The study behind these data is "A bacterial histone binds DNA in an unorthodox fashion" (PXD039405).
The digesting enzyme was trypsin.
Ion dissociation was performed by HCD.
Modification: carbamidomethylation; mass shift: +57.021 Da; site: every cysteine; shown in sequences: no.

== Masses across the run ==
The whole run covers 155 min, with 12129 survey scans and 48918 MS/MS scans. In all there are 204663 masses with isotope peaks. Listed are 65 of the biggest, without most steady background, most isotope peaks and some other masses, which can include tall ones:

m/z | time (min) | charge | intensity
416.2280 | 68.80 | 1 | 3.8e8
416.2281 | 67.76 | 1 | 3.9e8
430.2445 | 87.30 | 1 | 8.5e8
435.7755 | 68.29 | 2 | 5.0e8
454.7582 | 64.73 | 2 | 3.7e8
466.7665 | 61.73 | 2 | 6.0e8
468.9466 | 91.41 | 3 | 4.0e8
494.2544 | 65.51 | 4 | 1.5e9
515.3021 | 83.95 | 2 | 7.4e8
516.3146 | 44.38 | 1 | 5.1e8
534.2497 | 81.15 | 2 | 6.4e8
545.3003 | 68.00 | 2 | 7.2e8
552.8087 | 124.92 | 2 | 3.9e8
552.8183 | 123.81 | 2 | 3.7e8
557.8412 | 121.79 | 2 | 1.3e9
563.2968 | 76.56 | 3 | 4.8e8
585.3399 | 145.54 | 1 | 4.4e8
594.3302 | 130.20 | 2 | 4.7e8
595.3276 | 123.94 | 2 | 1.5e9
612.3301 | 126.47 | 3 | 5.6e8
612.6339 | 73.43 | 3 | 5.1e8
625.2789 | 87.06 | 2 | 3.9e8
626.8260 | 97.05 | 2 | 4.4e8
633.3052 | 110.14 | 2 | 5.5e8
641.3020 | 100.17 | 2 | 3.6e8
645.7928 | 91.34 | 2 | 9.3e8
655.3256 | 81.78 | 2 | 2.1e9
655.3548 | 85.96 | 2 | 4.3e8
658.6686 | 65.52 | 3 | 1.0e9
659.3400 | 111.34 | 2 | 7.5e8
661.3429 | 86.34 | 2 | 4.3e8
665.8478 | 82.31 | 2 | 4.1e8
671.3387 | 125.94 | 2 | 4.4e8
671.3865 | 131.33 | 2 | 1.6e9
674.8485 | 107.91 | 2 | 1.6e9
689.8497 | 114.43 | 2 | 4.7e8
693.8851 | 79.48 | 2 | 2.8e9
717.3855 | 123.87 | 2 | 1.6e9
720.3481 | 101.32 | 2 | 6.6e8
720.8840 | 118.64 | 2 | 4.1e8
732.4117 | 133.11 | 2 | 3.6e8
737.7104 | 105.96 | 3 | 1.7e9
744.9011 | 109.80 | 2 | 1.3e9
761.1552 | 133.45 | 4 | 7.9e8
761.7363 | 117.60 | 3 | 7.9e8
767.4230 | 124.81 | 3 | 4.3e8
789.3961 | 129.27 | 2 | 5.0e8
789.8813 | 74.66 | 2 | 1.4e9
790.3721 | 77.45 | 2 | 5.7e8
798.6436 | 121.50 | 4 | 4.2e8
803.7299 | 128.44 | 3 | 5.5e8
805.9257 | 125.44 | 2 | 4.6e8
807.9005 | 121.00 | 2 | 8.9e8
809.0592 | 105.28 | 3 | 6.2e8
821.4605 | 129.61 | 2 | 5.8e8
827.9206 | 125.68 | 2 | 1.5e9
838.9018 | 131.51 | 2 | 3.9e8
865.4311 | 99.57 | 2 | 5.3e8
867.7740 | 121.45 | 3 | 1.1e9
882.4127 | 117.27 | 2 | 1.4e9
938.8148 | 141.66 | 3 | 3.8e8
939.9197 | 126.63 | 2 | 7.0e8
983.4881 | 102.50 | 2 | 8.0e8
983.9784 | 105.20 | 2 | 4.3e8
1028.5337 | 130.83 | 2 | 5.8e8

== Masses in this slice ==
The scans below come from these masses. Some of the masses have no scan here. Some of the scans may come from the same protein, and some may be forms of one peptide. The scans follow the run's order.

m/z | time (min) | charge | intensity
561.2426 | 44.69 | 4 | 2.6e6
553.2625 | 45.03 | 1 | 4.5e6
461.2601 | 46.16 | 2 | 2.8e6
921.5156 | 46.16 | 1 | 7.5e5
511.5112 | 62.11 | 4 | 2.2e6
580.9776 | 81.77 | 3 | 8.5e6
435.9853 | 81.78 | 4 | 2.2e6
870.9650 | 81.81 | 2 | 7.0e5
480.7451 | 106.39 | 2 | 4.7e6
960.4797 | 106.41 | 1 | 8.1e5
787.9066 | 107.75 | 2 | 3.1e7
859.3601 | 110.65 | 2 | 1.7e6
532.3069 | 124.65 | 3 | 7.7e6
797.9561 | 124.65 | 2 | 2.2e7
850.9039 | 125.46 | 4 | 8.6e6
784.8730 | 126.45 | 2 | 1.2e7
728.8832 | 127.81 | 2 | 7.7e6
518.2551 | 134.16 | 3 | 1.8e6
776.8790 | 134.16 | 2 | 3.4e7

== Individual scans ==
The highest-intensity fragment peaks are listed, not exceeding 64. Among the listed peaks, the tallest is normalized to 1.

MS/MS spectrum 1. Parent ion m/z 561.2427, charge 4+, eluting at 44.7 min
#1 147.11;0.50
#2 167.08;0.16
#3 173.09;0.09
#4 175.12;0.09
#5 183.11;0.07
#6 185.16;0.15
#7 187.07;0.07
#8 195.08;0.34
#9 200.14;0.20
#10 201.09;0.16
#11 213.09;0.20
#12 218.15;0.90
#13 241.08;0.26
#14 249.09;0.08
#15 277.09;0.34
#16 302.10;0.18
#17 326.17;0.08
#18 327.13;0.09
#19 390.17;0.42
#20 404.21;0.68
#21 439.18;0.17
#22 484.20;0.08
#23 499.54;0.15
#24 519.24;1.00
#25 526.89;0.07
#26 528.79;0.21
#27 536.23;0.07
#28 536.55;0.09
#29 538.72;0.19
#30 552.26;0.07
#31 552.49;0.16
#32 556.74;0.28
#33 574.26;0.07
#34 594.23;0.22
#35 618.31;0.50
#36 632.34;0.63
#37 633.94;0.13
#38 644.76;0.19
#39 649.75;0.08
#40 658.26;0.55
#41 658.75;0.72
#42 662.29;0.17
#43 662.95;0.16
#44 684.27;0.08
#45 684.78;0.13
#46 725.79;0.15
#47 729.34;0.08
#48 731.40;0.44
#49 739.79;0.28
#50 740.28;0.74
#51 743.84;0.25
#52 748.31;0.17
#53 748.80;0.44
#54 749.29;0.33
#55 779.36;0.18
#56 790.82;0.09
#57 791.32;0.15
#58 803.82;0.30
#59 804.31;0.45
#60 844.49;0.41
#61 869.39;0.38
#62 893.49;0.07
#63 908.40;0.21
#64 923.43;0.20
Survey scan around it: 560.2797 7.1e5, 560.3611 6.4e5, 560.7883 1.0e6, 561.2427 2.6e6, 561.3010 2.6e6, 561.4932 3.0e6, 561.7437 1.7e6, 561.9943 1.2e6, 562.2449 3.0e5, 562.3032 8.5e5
Fragment annotation: [(519.24, "y5"), (218.15, "y2"), (740.28, "b12-NH3++"), (658.75, "b11-NH3++"), (404.21, "y4"), (658.26, "b11-H2O++"), (147.11, "y1"), (618.31, "y6"), (804.31, "b13-NH3++"), (748.80, "b12++"), (869.39, "y15++"), (803.82, "b13-H2O++"), (739.79, "b12-H2O++"), (556.74, "precursor-H2O++++"), (241.08, "b2-NH3"), (743.84, "y12++"), (594.23, "b10-NH3++"), (200.14, "y2-H2O"), (302.10, "DGE internal"), (662.29, "y17+++"), (201.09, "EA internal"), (173.09, "EA-CO internal"), (327.13, "b3-H2O"), (729.34, "y7-NH3"), (187.07, "GE internal")]
ID: QESCGGHYREEYQVDGEAK (very strong)
Source protein: succinate dehydrogenase (sdhA, Q6MRQ0)

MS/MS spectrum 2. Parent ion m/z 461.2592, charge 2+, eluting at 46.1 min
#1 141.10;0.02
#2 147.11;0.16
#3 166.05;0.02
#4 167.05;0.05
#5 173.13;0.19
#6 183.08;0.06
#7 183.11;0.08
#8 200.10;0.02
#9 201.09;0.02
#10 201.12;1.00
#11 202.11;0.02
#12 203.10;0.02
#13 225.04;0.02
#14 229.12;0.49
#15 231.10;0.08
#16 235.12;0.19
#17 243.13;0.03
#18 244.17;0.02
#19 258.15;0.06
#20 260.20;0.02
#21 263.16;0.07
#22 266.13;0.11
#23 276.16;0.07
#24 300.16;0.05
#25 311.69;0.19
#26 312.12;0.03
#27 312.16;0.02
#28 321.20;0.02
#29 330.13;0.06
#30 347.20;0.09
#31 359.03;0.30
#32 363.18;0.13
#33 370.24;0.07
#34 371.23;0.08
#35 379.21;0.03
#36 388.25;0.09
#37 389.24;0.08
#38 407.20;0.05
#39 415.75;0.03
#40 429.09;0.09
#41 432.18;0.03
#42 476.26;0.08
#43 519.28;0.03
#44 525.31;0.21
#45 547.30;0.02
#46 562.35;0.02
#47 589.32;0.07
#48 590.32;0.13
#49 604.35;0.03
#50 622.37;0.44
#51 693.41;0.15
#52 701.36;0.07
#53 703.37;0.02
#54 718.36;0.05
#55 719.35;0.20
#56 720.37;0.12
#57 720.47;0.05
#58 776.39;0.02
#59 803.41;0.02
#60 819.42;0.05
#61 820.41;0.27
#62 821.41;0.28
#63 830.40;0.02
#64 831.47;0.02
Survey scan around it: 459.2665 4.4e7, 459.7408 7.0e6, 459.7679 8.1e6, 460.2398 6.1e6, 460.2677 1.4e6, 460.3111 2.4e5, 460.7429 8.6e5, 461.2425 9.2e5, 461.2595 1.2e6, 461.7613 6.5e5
Fragment annotation: [(201.12, "a2"), (229.12, "b2"), (622.37, "y5"), (525.31, "y4"), (235.12, "PH internal"), (311.69, "y5++"), (147.11, "y1"), (693.41, "y6"), (363.18, "PHQ internal"), (266.13, "HQ internal"), (347.20, "y6++"), (388.25, "y3"), (476.26, "PHQL internal"), (371.23, "y3-NH3"), (263.16, "y4++"), (370.24, "y3-H2O"), (300.16, "b3"), (379.21, "HQL internal"), (260.20, "y2")]
ID: DLAPHQLK (very strong)
Source protein: Inorganic pyrophosphatase (ppa, A0A1Z3NBQ6)

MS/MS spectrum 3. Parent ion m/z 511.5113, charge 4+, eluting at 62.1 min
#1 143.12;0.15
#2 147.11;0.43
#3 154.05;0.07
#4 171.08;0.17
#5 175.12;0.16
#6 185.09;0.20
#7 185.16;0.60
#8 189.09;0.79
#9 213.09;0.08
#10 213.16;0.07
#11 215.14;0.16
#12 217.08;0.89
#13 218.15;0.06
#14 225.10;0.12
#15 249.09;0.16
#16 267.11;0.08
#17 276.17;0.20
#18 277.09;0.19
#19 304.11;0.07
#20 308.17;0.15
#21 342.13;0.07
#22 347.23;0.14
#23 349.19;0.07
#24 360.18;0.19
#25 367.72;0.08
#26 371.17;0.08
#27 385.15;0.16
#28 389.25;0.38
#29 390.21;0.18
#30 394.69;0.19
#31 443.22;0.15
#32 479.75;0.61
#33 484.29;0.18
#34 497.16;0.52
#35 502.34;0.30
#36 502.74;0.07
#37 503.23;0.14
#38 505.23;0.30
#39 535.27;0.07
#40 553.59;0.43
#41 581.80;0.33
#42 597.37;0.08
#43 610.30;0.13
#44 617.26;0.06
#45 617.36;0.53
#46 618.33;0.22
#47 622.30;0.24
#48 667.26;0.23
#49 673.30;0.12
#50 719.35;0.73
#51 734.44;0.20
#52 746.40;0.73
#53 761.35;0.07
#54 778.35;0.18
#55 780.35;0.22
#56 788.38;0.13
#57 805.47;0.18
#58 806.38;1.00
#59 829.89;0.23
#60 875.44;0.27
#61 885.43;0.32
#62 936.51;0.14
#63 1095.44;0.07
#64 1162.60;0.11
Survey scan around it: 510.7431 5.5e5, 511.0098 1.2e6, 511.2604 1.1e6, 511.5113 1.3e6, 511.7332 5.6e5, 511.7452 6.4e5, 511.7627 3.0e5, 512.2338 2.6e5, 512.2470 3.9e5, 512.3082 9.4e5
Fragment annotation: [(185.16, "a2"), (497.16, "HEDD internal"), (147.11, "y1"), (553.59, "y14+++"), (581.80, "y10++"), (829.89, "y14++"), (734.44, "y6"), (805.47, "y7"), (484.29, "y4"), (308.17, "AVH internal"), (936.51, "y8"), (347.23, "y3"), (610.30, "y16+++"), (1162.60, "y10"), (597.37, "y5"), (367.72, "y6++"), (213.16, "b2"), (761.35, "y13++"), (342.13, "DPE internal")]
ID: VIAVHEDDPEMAHIHSIK via the M+2 peak (very strong)
Source protein: Inorganic pyrophosphatase (ppa, A0A1Z3NBQ6)

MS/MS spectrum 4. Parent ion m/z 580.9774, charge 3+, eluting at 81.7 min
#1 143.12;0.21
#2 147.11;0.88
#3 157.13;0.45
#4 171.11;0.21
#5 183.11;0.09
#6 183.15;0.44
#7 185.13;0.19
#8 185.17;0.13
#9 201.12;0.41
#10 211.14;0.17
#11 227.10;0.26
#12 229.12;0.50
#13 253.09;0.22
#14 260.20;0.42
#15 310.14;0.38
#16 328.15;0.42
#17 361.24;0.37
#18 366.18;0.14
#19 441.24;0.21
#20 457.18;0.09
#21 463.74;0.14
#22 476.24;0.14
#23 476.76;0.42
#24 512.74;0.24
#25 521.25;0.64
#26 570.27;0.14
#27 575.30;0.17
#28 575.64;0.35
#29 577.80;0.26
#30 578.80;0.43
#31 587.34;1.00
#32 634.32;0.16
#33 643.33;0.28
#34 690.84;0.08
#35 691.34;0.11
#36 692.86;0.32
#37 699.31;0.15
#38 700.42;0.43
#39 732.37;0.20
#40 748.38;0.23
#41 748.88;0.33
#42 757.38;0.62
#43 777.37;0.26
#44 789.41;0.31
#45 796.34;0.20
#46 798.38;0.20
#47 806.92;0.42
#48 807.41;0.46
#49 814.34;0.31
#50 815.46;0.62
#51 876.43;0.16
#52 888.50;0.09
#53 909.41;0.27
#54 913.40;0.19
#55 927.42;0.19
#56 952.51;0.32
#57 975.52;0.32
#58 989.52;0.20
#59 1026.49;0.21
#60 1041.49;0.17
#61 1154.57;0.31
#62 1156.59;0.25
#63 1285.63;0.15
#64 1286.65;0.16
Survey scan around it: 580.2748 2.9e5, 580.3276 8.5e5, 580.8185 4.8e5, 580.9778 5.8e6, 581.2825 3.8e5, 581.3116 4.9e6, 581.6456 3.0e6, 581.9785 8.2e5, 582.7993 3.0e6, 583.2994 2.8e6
Fragment annotation: [(587.34, "y5"), (147.11, "y1"), (521.25, "b9++"), (757.38, "y13++"), (815.46, "y7"), (229.12, "VE internal"), (807.41, "y14++ M+1"), (700.42, "y6"), (578.80, "y10++"), (260.20, "y2"), (328.15, "PET internal"), (806.92, "y14++"), (476.76, "y8++"), (201.12, "VE-CO internal"), (310.14, "PET-H2O internal"), (361.24, "y3"), (575.64, "precursor-NH3+++ M+1"), (748.88, "y13-NH3++"), (952.51, "y8"), (692.86, "y12++"), (1154.57, "b10"), (789.41, "b7"), (643.33, "y11++"), (227.10, "PE internal"), (577.80, "b10++"), (1156.59, "y10"), (512.74, "b9-NH3++"), (748.38, "y13-H2O++"), (253.09, "HD internal"), (441.24, "LPET internal"), (732.37, "b13-H2O++"), (575.30, "precursor-NH3+++"), (1041.49, "b9"), (211.14, "b2-NH3"), (634.32, "y11-H2O++"), (1285.63, "y11"), (463.74, "b8++"), (366.18, "HDL internal"), (691.34, "b12++ M+1"), (457.18, "GFHD internal"), (690.84, "b12++")]
ID: KVEVEGFHDLPETLK (very strong)
Source protein: Inorganic pyrophosphatase (ppa, A0A1Z3NBQ6)

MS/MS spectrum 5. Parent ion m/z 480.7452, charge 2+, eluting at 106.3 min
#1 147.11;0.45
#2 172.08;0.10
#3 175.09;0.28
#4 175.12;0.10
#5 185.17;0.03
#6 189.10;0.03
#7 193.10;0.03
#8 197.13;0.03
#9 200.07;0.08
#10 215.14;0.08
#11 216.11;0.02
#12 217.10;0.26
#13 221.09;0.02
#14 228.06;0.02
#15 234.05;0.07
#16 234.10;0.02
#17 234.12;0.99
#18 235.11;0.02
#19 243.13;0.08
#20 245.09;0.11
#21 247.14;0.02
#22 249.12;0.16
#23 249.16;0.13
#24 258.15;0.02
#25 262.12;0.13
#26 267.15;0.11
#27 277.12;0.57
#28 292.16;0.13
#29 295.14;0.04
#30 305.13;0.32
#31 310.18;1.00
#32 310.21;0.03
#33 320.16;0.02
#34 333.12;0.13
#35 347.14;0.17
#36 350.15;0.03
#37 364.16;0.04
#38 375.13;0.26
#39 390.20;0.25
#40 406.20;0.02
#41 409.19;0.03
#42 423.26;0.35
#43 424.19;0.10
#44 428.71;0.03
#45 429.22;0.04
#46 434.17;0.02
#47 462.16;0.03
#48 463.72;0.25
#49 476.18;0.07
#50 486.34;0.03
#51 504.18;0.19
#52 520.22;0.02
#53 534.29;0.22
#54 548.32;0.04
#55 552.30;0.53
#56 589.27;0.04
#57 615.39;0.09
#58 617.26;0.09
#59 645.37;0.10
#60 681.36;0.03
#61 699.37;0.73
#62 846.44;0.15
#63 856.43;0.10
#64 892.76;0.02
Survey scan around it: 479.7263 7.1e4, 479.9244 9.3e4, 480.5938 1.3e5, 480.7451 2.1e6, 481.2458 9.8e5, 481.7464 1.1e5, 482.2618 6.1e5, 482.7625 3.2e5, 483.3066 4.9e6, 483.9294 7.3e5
Fragment annotation: [(310.18, "y2"), (234.12, "a2"), (699.37, "y5"), (277.12, "FE internal"), (552.30, "y4"), (147.11, "y1"), (423.26, "y3"), (390.20, "FEI internal"), (534.29, "y4-H2O"), (249.12, "FE-CO internal"), (846.44, "y6"), (262.12, "b2"), (292.16, "y2-H2O"), (267.15, "FF-CO internal"), (245.09, "b2-NH3"), (424.19, "FFE internal"), (243.13, "EI internal"), (215.14, "EI-CO internal"), (295.14, "FF internal"), (409.19, "b3"), (681.36, "y5-H2O"), (520.22, "b4-H2O")]
ID: NFFEIYK (very strong)
Source protein: Inorganic pyrophosphatase (ppa, A0A1Z3NBQ6)

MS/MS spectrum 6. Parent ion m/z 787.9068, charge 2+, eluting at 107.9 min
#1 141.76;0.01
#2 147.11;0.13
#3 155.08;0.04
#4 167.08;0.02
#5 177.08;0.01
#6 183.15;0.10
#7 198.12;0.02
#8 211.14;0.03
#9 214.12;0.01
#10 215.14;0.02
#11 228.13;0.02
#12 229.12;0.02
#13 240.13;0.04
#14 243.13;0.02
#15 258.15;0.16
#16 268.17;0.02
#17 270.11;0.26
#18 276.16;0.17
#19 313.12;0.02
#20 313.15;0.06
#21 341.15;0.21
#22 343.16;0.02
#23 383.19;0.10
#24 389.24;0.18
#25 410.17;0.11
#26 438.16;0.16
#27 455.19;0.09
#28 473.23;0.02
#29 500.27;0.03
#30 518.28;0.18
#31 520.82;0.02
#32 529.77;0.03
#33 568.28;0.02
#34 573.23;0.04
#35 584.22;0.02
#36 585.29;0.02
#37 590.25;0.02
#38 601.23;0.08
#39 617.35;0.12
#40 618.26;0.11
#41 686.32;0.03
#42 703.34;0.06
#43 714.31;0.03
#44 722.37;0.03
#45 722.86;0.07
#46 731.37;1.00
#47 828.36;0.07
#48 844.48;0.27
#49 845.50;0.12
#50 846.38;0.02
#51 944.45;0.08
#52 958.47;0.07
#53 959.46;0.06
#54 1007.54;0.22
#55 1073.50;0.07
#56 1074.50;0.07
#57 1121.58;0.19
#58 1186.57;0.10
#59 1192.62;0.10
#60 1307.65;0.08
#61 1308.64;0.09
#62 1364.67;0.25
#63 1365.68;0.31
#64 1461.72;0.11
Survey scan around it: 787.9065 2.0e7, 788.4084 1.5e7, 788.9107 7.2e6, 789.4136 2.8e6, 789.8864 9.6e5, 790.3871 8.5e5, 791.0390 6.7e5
Fragment annotation: [(731.37, "y13++"), (1365.68, "y12 M+1"), (844.48, "y7"), (270.11, "PGD internal"), (1364.67, "y12"), (1007.54, "y8"), (341.15, "PGDA internal"), (1121.58, "y9"), (389.24, "y3"), (518.28, "y4"), (276.16, "y2"), (258.15, "y2-H2O"), (147.11, "y1"), (617.35, "y5"), (618.26, "PGDANY internal"), (1461.72, "y13"), (1192.62, "y10"), (183.15, "a2"), (383.19, "b4"), (1186.57, "b11"), (455.19, "PGDAN internal"), (1308.64, "y11 M+1"), (1307.65, "y11"), (958.47, "b9"), (722.86, "y13-NH3++"), (155.08, "PG internal"), (722.37, "y13-H2O++"), (714.31, "b7-NH3"), (211.14, "b2"), (500.27, "y4-H2O"), (243.13, "EL internal"), (343.16, "NVE internal"), (568.28, "b6"), (228.13, "LN internal"), (215.14, "EL-CO internal"), (229.12, "VE internal"), (268.17, "b3"), (214.12, "NV internal")]
ID: IPGDANYLNVELEK (very strong)
Source protein: succinate dehydrogenase (sdhA, Q6MRQ0)

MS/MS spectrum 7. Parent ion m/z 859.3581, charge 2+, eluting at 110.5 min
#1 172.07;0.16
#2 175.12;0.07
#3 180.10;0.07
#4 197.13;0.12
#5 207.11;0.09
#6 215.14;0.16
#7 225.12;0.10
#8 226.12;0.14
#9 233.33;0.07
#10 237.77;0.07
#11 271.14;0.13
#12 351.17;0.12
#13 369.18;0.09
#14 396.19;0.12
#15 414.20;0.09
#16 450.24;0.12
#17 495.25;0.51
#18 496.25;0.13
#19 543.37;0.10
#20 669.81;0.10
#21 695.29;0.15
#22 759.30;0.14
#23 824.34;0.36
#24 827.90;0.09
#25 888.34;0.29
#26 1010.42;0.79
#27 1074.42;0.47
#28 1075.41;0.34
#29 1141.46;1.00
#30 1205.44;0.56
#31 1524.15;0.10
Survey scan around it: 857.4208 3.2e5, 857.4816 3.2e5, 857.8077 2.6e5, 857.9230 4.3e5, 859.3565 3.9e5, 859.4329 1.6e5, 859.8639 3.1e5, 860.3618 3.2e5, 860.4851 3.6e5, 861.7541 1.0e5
Fragment annotation: [(1141.46, "y9-CH4SO"), (1010.42, "y8-CH4SO"), (1205.44, "y9"), (495.25, "b5-H2O"), (1074.42, "y8"), (824.34, "y7-CH4SO"), (888.34, "y7"), (215.14, "a2"), (695.29, "y6-CH4SO"), (759.30, "y6"), (496.25, "b5-NH3"), (271.14, "GNV internal"), (396.19, "b4-H2O"), (225.12, "b2-H2O"), (414.20, "b4"), (175.12, "y1")]
ID: ELGNVMWEYCGM(+15.99)GR (strong)
Source protein: succinate dehydrogenase (sdhA, Q6MRQ0)

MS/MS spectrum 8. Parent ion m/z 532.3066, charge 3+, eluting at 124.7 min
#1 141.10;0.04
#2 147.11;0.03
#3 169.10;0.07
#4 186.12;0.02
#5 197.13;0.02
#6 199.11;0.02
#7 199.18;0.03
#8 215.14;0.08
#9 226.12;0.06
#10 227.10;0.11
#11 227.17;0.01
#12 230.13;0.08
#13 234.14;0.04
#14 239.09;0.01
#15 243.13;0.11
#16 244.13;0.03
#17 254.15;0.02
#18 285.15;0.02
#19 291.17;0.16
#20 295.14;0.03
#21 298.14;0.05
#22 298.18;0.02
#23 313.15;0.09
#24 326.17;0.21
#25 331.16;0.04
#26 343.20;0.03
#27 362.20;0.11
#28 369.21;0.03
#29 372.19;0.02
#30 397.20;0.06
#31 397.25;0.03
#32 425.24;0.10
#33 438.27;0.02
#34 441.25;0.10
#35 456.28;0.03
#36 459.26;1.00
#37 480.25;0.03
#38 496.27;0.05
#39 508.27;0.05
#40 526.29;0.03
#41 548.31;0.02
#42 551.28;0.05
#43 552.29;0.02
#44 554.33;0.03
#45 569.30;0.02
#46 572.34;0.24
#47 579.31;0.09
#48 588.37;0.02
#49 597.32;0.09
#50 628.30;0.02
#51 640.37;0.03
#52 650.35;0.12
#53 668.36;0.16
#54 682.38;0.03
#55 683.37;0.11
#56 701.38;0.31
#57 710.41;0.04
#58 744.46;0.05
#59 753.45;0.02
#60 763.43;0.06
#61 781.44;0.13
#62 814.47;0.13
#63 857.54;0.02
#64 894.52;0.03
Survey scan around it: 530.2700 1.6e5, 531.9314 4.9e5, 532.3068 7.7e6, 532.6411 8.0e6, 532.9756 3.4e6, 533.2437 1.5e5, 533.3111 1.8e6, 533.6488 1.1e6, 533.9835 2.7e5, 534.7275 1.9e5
Fragment annotation: [(459.26, "y5"), (701.38, "y7"), (572.34, "y6"), (326.17, "PEV internal"), (668.36, "b7"), (291.17, "y3"), (814.47, "y8"), (781.44, "b8"), (650.35, "b7-H2O"), (243.13, "IE internal"), (227.10, "PE internal"), (683.37, "y7-H2O"), (362.20, "y4"), (425.24, "PEVV internal"), (441.25, "y5-H2O"), (313.15, "PAGS internal"), (597.32, "b6"), (579.31, "b6-H2O"), (215.14, "IE-CO internal"), (230.13, "y5++"), (169.10, "b2"), (226.12, "PAG internal"), (763.43, "b8-H2O"), (496.27, "b5"), (298.14, "b3"), (141.10, "a2"), (234.14, "y2"), (199.18, "LI-CO internal"), (640.37, "a7"), (894.52, "b9"), (554.33, "y6-H2O"), (147.11, "y1"), (526.29, "PEVVT internal"), (199.11, "PE-CO internal"), (753.45, "a8"), (227.17, "LI internal")]
ID: APEVVTALIEIPAGSK (very strong)
Source protein: Inorganic pyrophosphatase (ppa, A0A1Z3NBQ6)

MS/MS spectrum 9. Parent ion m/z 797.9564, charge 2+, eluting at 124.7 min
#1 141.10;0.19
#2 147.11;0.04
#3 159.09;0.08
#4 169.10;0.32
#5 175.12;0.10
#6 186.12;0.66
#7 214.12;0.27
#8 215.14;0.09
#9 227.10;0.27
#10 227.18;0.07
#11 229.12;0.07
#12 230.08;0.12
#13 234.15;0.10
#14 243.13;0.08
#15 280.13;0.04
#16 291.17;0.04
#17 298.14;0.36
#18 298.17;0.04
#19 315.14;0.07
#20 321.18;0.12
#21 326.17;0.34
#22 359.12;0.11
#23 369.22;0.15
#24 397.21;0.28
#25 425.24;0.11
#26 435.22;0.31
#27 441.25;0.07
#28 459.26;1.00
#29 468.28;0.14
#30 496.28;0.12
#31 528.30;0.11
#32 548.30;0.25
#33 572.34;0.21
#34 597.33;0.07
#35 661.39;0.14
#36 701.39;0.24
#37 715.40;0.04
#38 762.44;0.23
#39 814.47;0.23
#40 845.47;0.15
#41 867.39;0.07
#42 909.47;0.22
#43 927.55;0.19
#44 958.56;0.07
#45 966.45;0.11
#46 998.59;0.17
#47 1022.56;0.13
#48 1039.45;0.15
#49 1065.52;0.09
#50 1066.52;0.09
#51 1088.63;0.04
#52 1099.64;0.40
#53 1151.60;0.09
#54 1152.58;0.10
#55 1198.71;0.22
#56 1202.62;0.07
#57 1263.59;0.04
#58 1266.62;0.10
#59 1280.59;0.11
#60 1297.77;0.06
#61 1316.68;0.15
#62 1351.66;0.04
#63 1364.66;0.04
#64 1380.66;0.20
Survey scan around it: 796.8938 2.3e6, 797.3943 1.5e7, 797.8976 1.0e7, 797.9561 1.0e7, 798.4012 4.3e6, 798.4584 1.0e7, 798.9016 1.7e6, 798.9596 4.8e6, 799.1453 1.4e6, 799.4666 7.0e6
The same neutral mass as scan 8, in a different charge state and at about the same time. The peaks in common include scan 8's b6, y1, y2, y3, y5, y6, y7 and y8.
Fragment annotation: [(459.26, "y5"), (1099.64, "y11"), (298.14, "b3"), (326.17, "PEV internal"), (169.10, "b2"), (397.21, "b4"), (227.10, "PE internal"), (701.39, "y7"), (762.44, "y15++"), (814.47, "y8"), (1198.71, "y12"), (572.34, "y6"), (141.10, "a2"), (927.55, "y9"), (998.59, "y10"), (369.22, "a4"), (468.28, "a5"), (496.28, "b5"), (425.24, "PEVV internal"), (234.15, "y2"), (215.14, "IE-CO internal"), (243.13, "IE internal"), (441.25, "y5-H2O"), (227.18, "LI internal"), (229.12, "EV internal"), (597.33, "b6"), (1297.77, "y13"), (280.13, "b3-H2O"), (291.17, "y3"), (147.11, "y1")]
ID: APEVVTALIEIPAGSK (very strong)
Source protein: Inorganic pyrophosphatase (ppa, A0A1Z3NBQ6)
Apparently also in the isolation window: NVNDELM(+15.99)TLLNSSK (2+, m/z 797.39): b2 214.12, y3 321.18, y4 435.22, y5 548.30, y6 661.39, y8 909.47, y9 1022.56, y10 1151.60, y11 1266.62

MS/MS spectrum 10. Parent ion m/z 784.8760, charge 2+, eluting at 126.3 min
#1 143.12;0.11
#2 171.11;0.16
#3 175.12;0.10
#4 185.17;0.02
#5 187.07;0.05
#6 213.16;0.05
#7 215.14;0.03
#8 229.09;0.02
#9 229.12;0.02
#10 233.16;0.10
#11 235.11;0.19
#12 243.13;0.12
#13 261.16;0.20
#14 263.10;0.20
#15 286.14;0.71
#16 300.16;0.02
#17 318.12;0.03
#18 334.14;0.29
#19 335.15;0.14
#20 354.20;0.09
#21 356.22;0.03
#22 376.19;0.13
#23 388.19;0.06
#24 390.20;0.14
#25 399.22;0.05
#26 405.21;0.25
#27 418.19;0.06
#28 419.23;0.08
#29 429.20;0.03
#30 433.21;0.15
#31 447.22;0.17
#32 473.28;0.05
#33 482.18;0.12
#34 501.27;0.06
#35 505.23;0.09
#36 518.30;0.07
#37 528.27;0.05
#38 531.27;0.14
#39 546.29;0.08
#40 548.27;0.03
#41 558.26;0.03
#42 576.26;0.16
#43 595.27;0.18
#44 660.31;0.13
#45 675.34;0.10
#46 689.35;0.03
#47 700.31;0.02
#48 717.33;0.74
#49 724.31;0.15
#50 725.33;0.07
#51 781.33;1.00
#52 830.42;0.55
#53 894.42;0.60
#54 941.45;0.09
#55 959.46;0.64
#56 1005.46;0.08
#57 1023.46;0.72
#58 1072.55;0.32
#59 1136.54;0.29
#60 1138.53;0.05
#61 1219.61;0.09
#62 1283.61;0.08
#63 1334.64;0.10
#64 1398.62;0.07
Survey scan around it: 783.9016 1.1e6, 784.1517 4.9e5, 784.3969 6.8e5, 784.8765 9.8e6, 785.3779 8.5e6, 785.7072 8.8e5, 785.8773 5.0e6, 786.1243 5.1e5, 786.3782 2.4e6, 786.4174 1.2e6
Fragment annotation: [(781.33, "y6"), (717.33, "y6-CH4SO"), (1023.46, "y8"), (286.14, "b3"), (959.46, "y8-CH4SO"), (894.42, "y7"), (830.42, "y7-CH4SO"), (1072.55, "y9-CH4SO"), (1136.54, "y9"), (334.14, "ADF internal"), (405.21, "a4"), (261.16, "FL internal"), (263.10, "DF internal"), (235.11, "DF-CO internal"), (595.27, "y4"), (447.22, "ADFL internal"), (171.11, "b2"), (433.21, "b4"), (724.31, "y5"), (335.15, "y2"), (390.20, "FLE internal"), (531.27, "y4-CH4SO"), (660.31, "y5-CH4SO"), (376.19, "DFL internal"), (243.13, "LE internal"), (482.18, "y3"), (143.12, "a2"), (233.16, "FL-CO internal"), (675.34, "b6"), (1334.64, "y11-CH4SO"), (175.12, "y1"), (1219.61, "y10-CH4SO"), (505.23, "DFLE internal"), (546.29, "b5"), (1005.46, "y8-H2O"), (1283.61, "y10"), (518.30, "a5"), (1398.62, "y11"), (418.19, "y3-CH4SO"), (187.07, "AD internal"), (318.12, "y2-NH3"), (215.14, "LE-CO internal"), (356.22, "LEL internal"), (300.16, "ELG internal")]
ID: VADFLELGELM(+15.99)CR (weak); else VADFIELGELM(+15.99)CR (weak)
Source protein: succinate dehydrogenase (sdhA, Q6MRQ0)

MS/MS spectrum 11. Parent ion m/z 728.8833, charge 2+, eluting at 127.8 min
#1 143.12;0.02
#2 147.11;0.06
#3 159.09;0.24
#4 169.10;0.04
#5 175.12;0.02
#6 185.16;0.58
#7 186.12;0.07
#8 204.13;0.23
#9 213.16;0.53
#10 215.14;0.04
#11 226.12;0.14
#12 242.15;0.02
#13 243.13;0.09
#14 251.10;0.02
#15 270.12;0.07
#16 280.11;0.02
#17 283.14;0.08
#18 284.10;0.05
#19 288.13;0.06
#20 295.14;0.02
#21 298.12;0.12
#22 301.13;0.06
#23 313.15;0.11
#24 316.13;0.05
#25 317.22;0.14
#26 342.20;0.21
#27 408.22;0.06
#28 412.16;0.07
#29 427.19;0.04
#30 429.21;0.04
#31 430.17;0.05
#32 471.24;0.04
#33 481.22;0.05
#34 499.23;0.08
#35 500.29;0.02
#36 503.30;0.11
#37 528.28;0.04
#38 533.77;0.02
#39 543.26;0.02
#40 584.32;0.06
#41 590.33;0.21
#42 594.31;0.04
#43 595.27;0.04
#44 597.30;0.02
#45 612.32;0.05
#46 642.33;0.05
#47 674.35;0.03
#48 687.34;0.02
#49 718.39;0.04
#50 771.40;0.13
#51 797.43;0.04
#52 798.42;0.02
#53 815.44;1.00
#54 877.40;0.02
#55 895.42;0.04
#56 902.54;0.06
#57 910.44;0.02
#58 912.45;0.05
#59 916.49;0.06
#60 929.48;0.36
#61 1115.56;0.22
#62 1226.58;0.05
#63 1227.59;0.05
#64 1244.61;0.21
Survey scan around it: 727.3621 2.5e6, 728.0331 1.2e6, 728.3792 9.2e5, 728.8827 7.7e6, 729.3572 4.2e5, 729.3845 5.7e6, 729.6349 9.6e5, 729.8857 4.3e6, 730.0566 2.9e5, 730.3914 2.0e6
Fragment annotation: [(815.44, "y7"), (185.16, "a2"), (213.16, "b2"), (929.48, "y8"), (159.09, "imm(W)"), (204.13, "y2"), (1115.56, "y9"), (1244.61, "y10"), (590.33, "y5"), (342.20, "b3"), (317.22, "y3"), (226.12, "PQ internal"), (298.12, "EW-H2O internal"), (313.15, "PQS internal"), (503.30, "y4"), (243.13, "LE internal"), (499.23, "PQSW internal"), (412.16, "EWN-H2O internal"), (186.12, "y2-H2O"), (301.13, "WN internal"), (147.11, "y1"), (288.13, "EW-CO internal"), (408.22, "y7++"), (316.13, "EW internal"), (642.33, "b5"), (612.32, "PQSWL internal"), (912.45, "y8-NH3"), (430.17, "EWN internal"), (1227.59, "y10-H2O M+1"), (1226.58, "y10-H2O"), (215.14, "LE-CO internal"), (718.39, "y6"), (797.43, "y7-H2O"), (427.19, "NPQS internal"), (528.28, "b4"), (429.21, "LEW internal"), (543.26, "LEWN internal"), (295.14, "PQS-H2O internal"), (798.42, "y7-NH3")]
ID: VLEWNPQSWLGK (very strong)
Source protein: Riboflavin synthase (ribB, Q6MIV7)

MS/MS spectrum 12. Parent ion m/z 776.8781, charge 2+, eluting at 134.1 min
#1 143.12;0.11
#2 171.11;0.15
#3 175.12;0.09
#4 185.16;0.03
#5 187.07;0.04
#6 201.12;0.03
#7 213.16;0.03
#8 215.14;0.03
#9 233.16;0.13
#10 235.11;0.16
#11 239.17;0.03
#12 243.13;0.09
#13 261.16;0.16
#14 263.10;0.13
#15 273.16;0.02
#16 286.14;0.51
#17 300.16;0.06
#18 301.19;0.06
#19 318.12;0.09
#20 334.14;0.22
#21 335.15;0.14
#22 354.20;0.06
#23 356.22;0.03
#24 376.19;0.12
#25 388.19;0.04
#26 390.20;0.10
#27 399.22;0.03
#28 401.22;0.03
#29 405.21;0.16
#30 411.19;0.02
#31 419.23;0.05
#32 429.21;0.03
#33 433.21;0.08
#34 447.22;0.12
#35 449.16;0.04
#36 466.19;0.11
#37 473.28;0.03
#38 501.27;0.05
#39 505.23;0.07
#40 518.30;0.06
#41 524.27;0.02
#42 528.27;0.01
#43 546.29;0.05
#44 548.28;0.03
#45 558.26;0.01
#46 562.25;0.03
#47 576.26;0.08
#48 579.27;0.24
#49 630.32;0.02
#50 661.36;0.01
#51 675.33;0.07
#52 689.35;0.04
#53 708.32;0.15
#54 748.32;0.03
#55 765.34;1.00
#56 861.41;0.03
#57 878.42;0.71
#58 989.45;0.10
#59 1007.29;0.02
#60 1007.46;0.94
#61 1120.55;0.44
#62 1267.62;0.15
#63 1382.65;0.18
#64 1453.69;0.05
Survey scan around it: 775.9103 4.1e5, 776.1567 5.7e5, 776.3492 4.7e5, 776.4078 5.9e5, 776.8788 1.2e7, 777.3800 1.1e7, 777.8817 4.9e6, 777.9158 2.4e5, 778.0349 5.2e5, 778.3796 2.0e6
Fragment annotation: [(765.34, "y6"), (1007.46, "y8"), (878.42, "y7"), (286.14, "b3"), (1120.55, "y9"), (579.27, "y4"), (334.14, "ADF internal"), (1382.65, "y11"), (405.21, "a4"), (235.11, "DF-CO internal"), (261.16, "FL internal"), (1267.62, "y10"), (708.32, "y5"), (171.11, "b2"), (335.15, "y2"), (233.16, "FL-CO internal"), (263.10, "DF internal"), (447.22, "ADFL internal"), (376.19, "DFL internal"), (466.19, "y3"), (143.12, "a2"), (989.45, "y8-H2O"), (390.20, "FLE internal"), (318.12, "y2-NH3"), (175.12, "y1"), (243.13, "LE internal"), (433.21, "b4"), (675.33, "b6"), (505.23, "DFLE internal"), (518.30, "a5"), (300.16, "ELG internal"), (1453.69, "y12"), (546.29, "b5"), (449.16, "y3-NH3"), (187.07, "AD internal"), (562.25, "y4-NH3"), (356.22, "LEL internal"), (215.14, "LE-CO internal")]
ID: VADFLELGELMCR (weak); else VADFIELGELMCR (weak)
Source protein: succinate dehydrogenase (sdhA, Q6MRQ0)

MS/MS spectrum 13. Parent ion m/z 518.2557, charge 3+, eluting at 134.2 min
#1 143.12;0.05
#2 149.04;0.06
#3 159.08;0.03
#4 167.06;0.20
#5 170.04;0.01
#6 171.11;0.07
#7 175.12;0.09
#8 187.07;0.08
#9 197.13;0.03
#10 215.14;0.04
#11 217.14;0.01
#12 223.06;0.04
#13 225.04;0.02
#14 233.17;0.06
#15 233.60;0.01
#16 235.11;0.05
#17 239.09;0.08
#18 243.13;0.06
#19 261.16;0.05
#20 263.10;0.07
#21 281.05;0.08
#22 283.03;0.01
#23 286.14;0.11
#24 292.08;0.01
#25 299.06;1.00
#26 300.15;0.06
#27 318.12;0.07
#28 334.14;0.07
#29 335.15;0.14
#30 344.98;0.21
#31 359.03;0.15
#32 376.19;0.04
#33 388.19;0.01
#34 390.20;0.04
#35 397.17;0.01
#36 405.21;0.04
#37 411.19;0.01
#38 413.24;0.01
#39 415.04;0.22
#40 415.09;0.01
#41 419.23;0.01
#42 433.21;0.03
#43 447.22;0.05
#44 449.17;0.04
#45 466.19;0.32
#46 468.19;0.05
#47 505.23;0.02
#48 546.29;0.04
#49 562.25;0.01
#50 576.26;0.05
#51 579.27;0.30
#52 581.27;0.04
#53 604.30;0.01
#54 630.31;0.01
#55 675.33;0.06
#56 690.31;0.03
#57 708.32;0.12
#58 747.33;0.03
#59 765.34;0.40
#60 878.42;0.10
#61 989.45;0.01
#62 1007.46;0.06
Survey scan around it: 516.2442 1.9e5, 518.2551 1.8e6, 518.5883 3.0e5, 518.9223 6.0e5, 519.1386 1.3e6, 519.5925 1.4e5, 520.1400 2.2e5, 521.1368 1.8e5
Fragment annotation: [(765.34, "y6"), (466.19, "y3"), (579.27, "y4"), (335.15, "y2"), (708.32, "y5"), (286.14, "b3"), (878.42, "y7"), (175.12, "y1"), (187.07, "AD internal"), (171.11, "b2"), (263.10, "DF internal"), (318.12, "y2-NH3"), (334.14, "ADF internal"), (675.33, "b6"), (1007.46, "y8"), (243.13, "LE internal"), (300.15, "ELG internal"), (233.17, "FL-CO internal"), (261.16, "FL internal"), (235.11, "DF-CO internal"), (143.12, "a2"), (447.22, "ADFL internal"), (405.21, "a4"), (376.19, "DFL internal"), (546.29, "b5"), (449.17, "y3-NH3"), (390.20, "FLE internal"), (215.14, "LE-CO internal"), (433.21, "b4"), (159.08, "AD-CO internal"), (747.33, "y6-H2O"), (690.31, "y5-H2O"), (505.23, "DFLE internal"), (562.25, "y4-NH3"), (989.45, "y8-H2O"), (233.60, "y3++"), (413.24, "LELG internal"), (292.08, "MC internal")]
ID: VADFLELGELMCR (weak); else VADFIELGELMCR (weak)
Source protein: succinate dehydrogenase (sdhA, Q6MRQ0)

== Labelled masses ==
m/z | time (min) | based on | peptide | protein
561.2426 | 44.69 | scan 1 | QESCGGHYREEYQVDGEAK | sdhA
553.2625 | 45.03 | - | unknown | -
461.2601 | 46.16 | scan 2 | DLAPHQLK | ppa
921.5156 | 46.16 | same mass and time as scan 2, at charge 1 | DLAPHQLK | ppa
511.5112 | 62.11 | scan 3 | VIAVHEDDPEMAHIHSIK via the M+2 peak | ppa
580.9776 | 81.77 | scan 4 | KVEVEGFHDLPETLK | ppa
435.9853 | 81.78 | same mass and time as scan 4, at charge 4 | KVEVEGFHDLPETLK | ppa
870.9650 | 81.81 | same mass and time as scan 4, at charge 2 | KVEVEGFHDLPETLK | ppa
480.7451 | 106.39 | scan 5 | NFFEIYK | ppa
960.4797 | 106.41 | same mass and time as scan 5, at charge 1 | NFFEIYK | ppa
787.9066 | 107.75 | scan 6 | IPGDANYLNVELEK | sdhA
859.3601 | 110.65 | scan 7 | ELGNVMWEYCGM(+15.99)GR | sdhA
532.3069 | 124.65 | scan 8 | APEVVTALIEIPAGSK | ppa
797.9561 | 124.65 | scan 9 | APEVVTALIEIPAGSK | ppa
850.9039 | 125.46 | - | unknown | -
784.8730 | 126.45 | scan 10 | VADFLELGELM(+15.99)CR (I or L uncertain) | sdhA
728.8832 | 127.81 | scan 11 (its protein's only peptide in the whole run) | VLEWNPQSWLGK | ribB (rests on one peptide)
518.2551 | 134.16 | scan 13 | VADFLELGELMCR (I or L uncertain) | sdhA
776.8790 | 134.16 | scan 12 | VADFLELGELMCR (I or L uncertain) | sdhA

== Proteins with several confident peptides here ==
- Scans 1, 6, 7, 10, 12 and 13: 4 peptides of succinate dehydrogenase (sdhA, Q6MRQ0). These scans cover residues 506-519, 544-557, 561-573 and 579-597 of its 638 residues.
- Scans 2, 3, 4, 5, 8 and 9: 5 peptides of Inorganic pyrophosphatase (ppa, A0A1Z3NBQ6). These scans cover residues 13-28, 106-131, 135-141 and 147-161 of its 186 residues.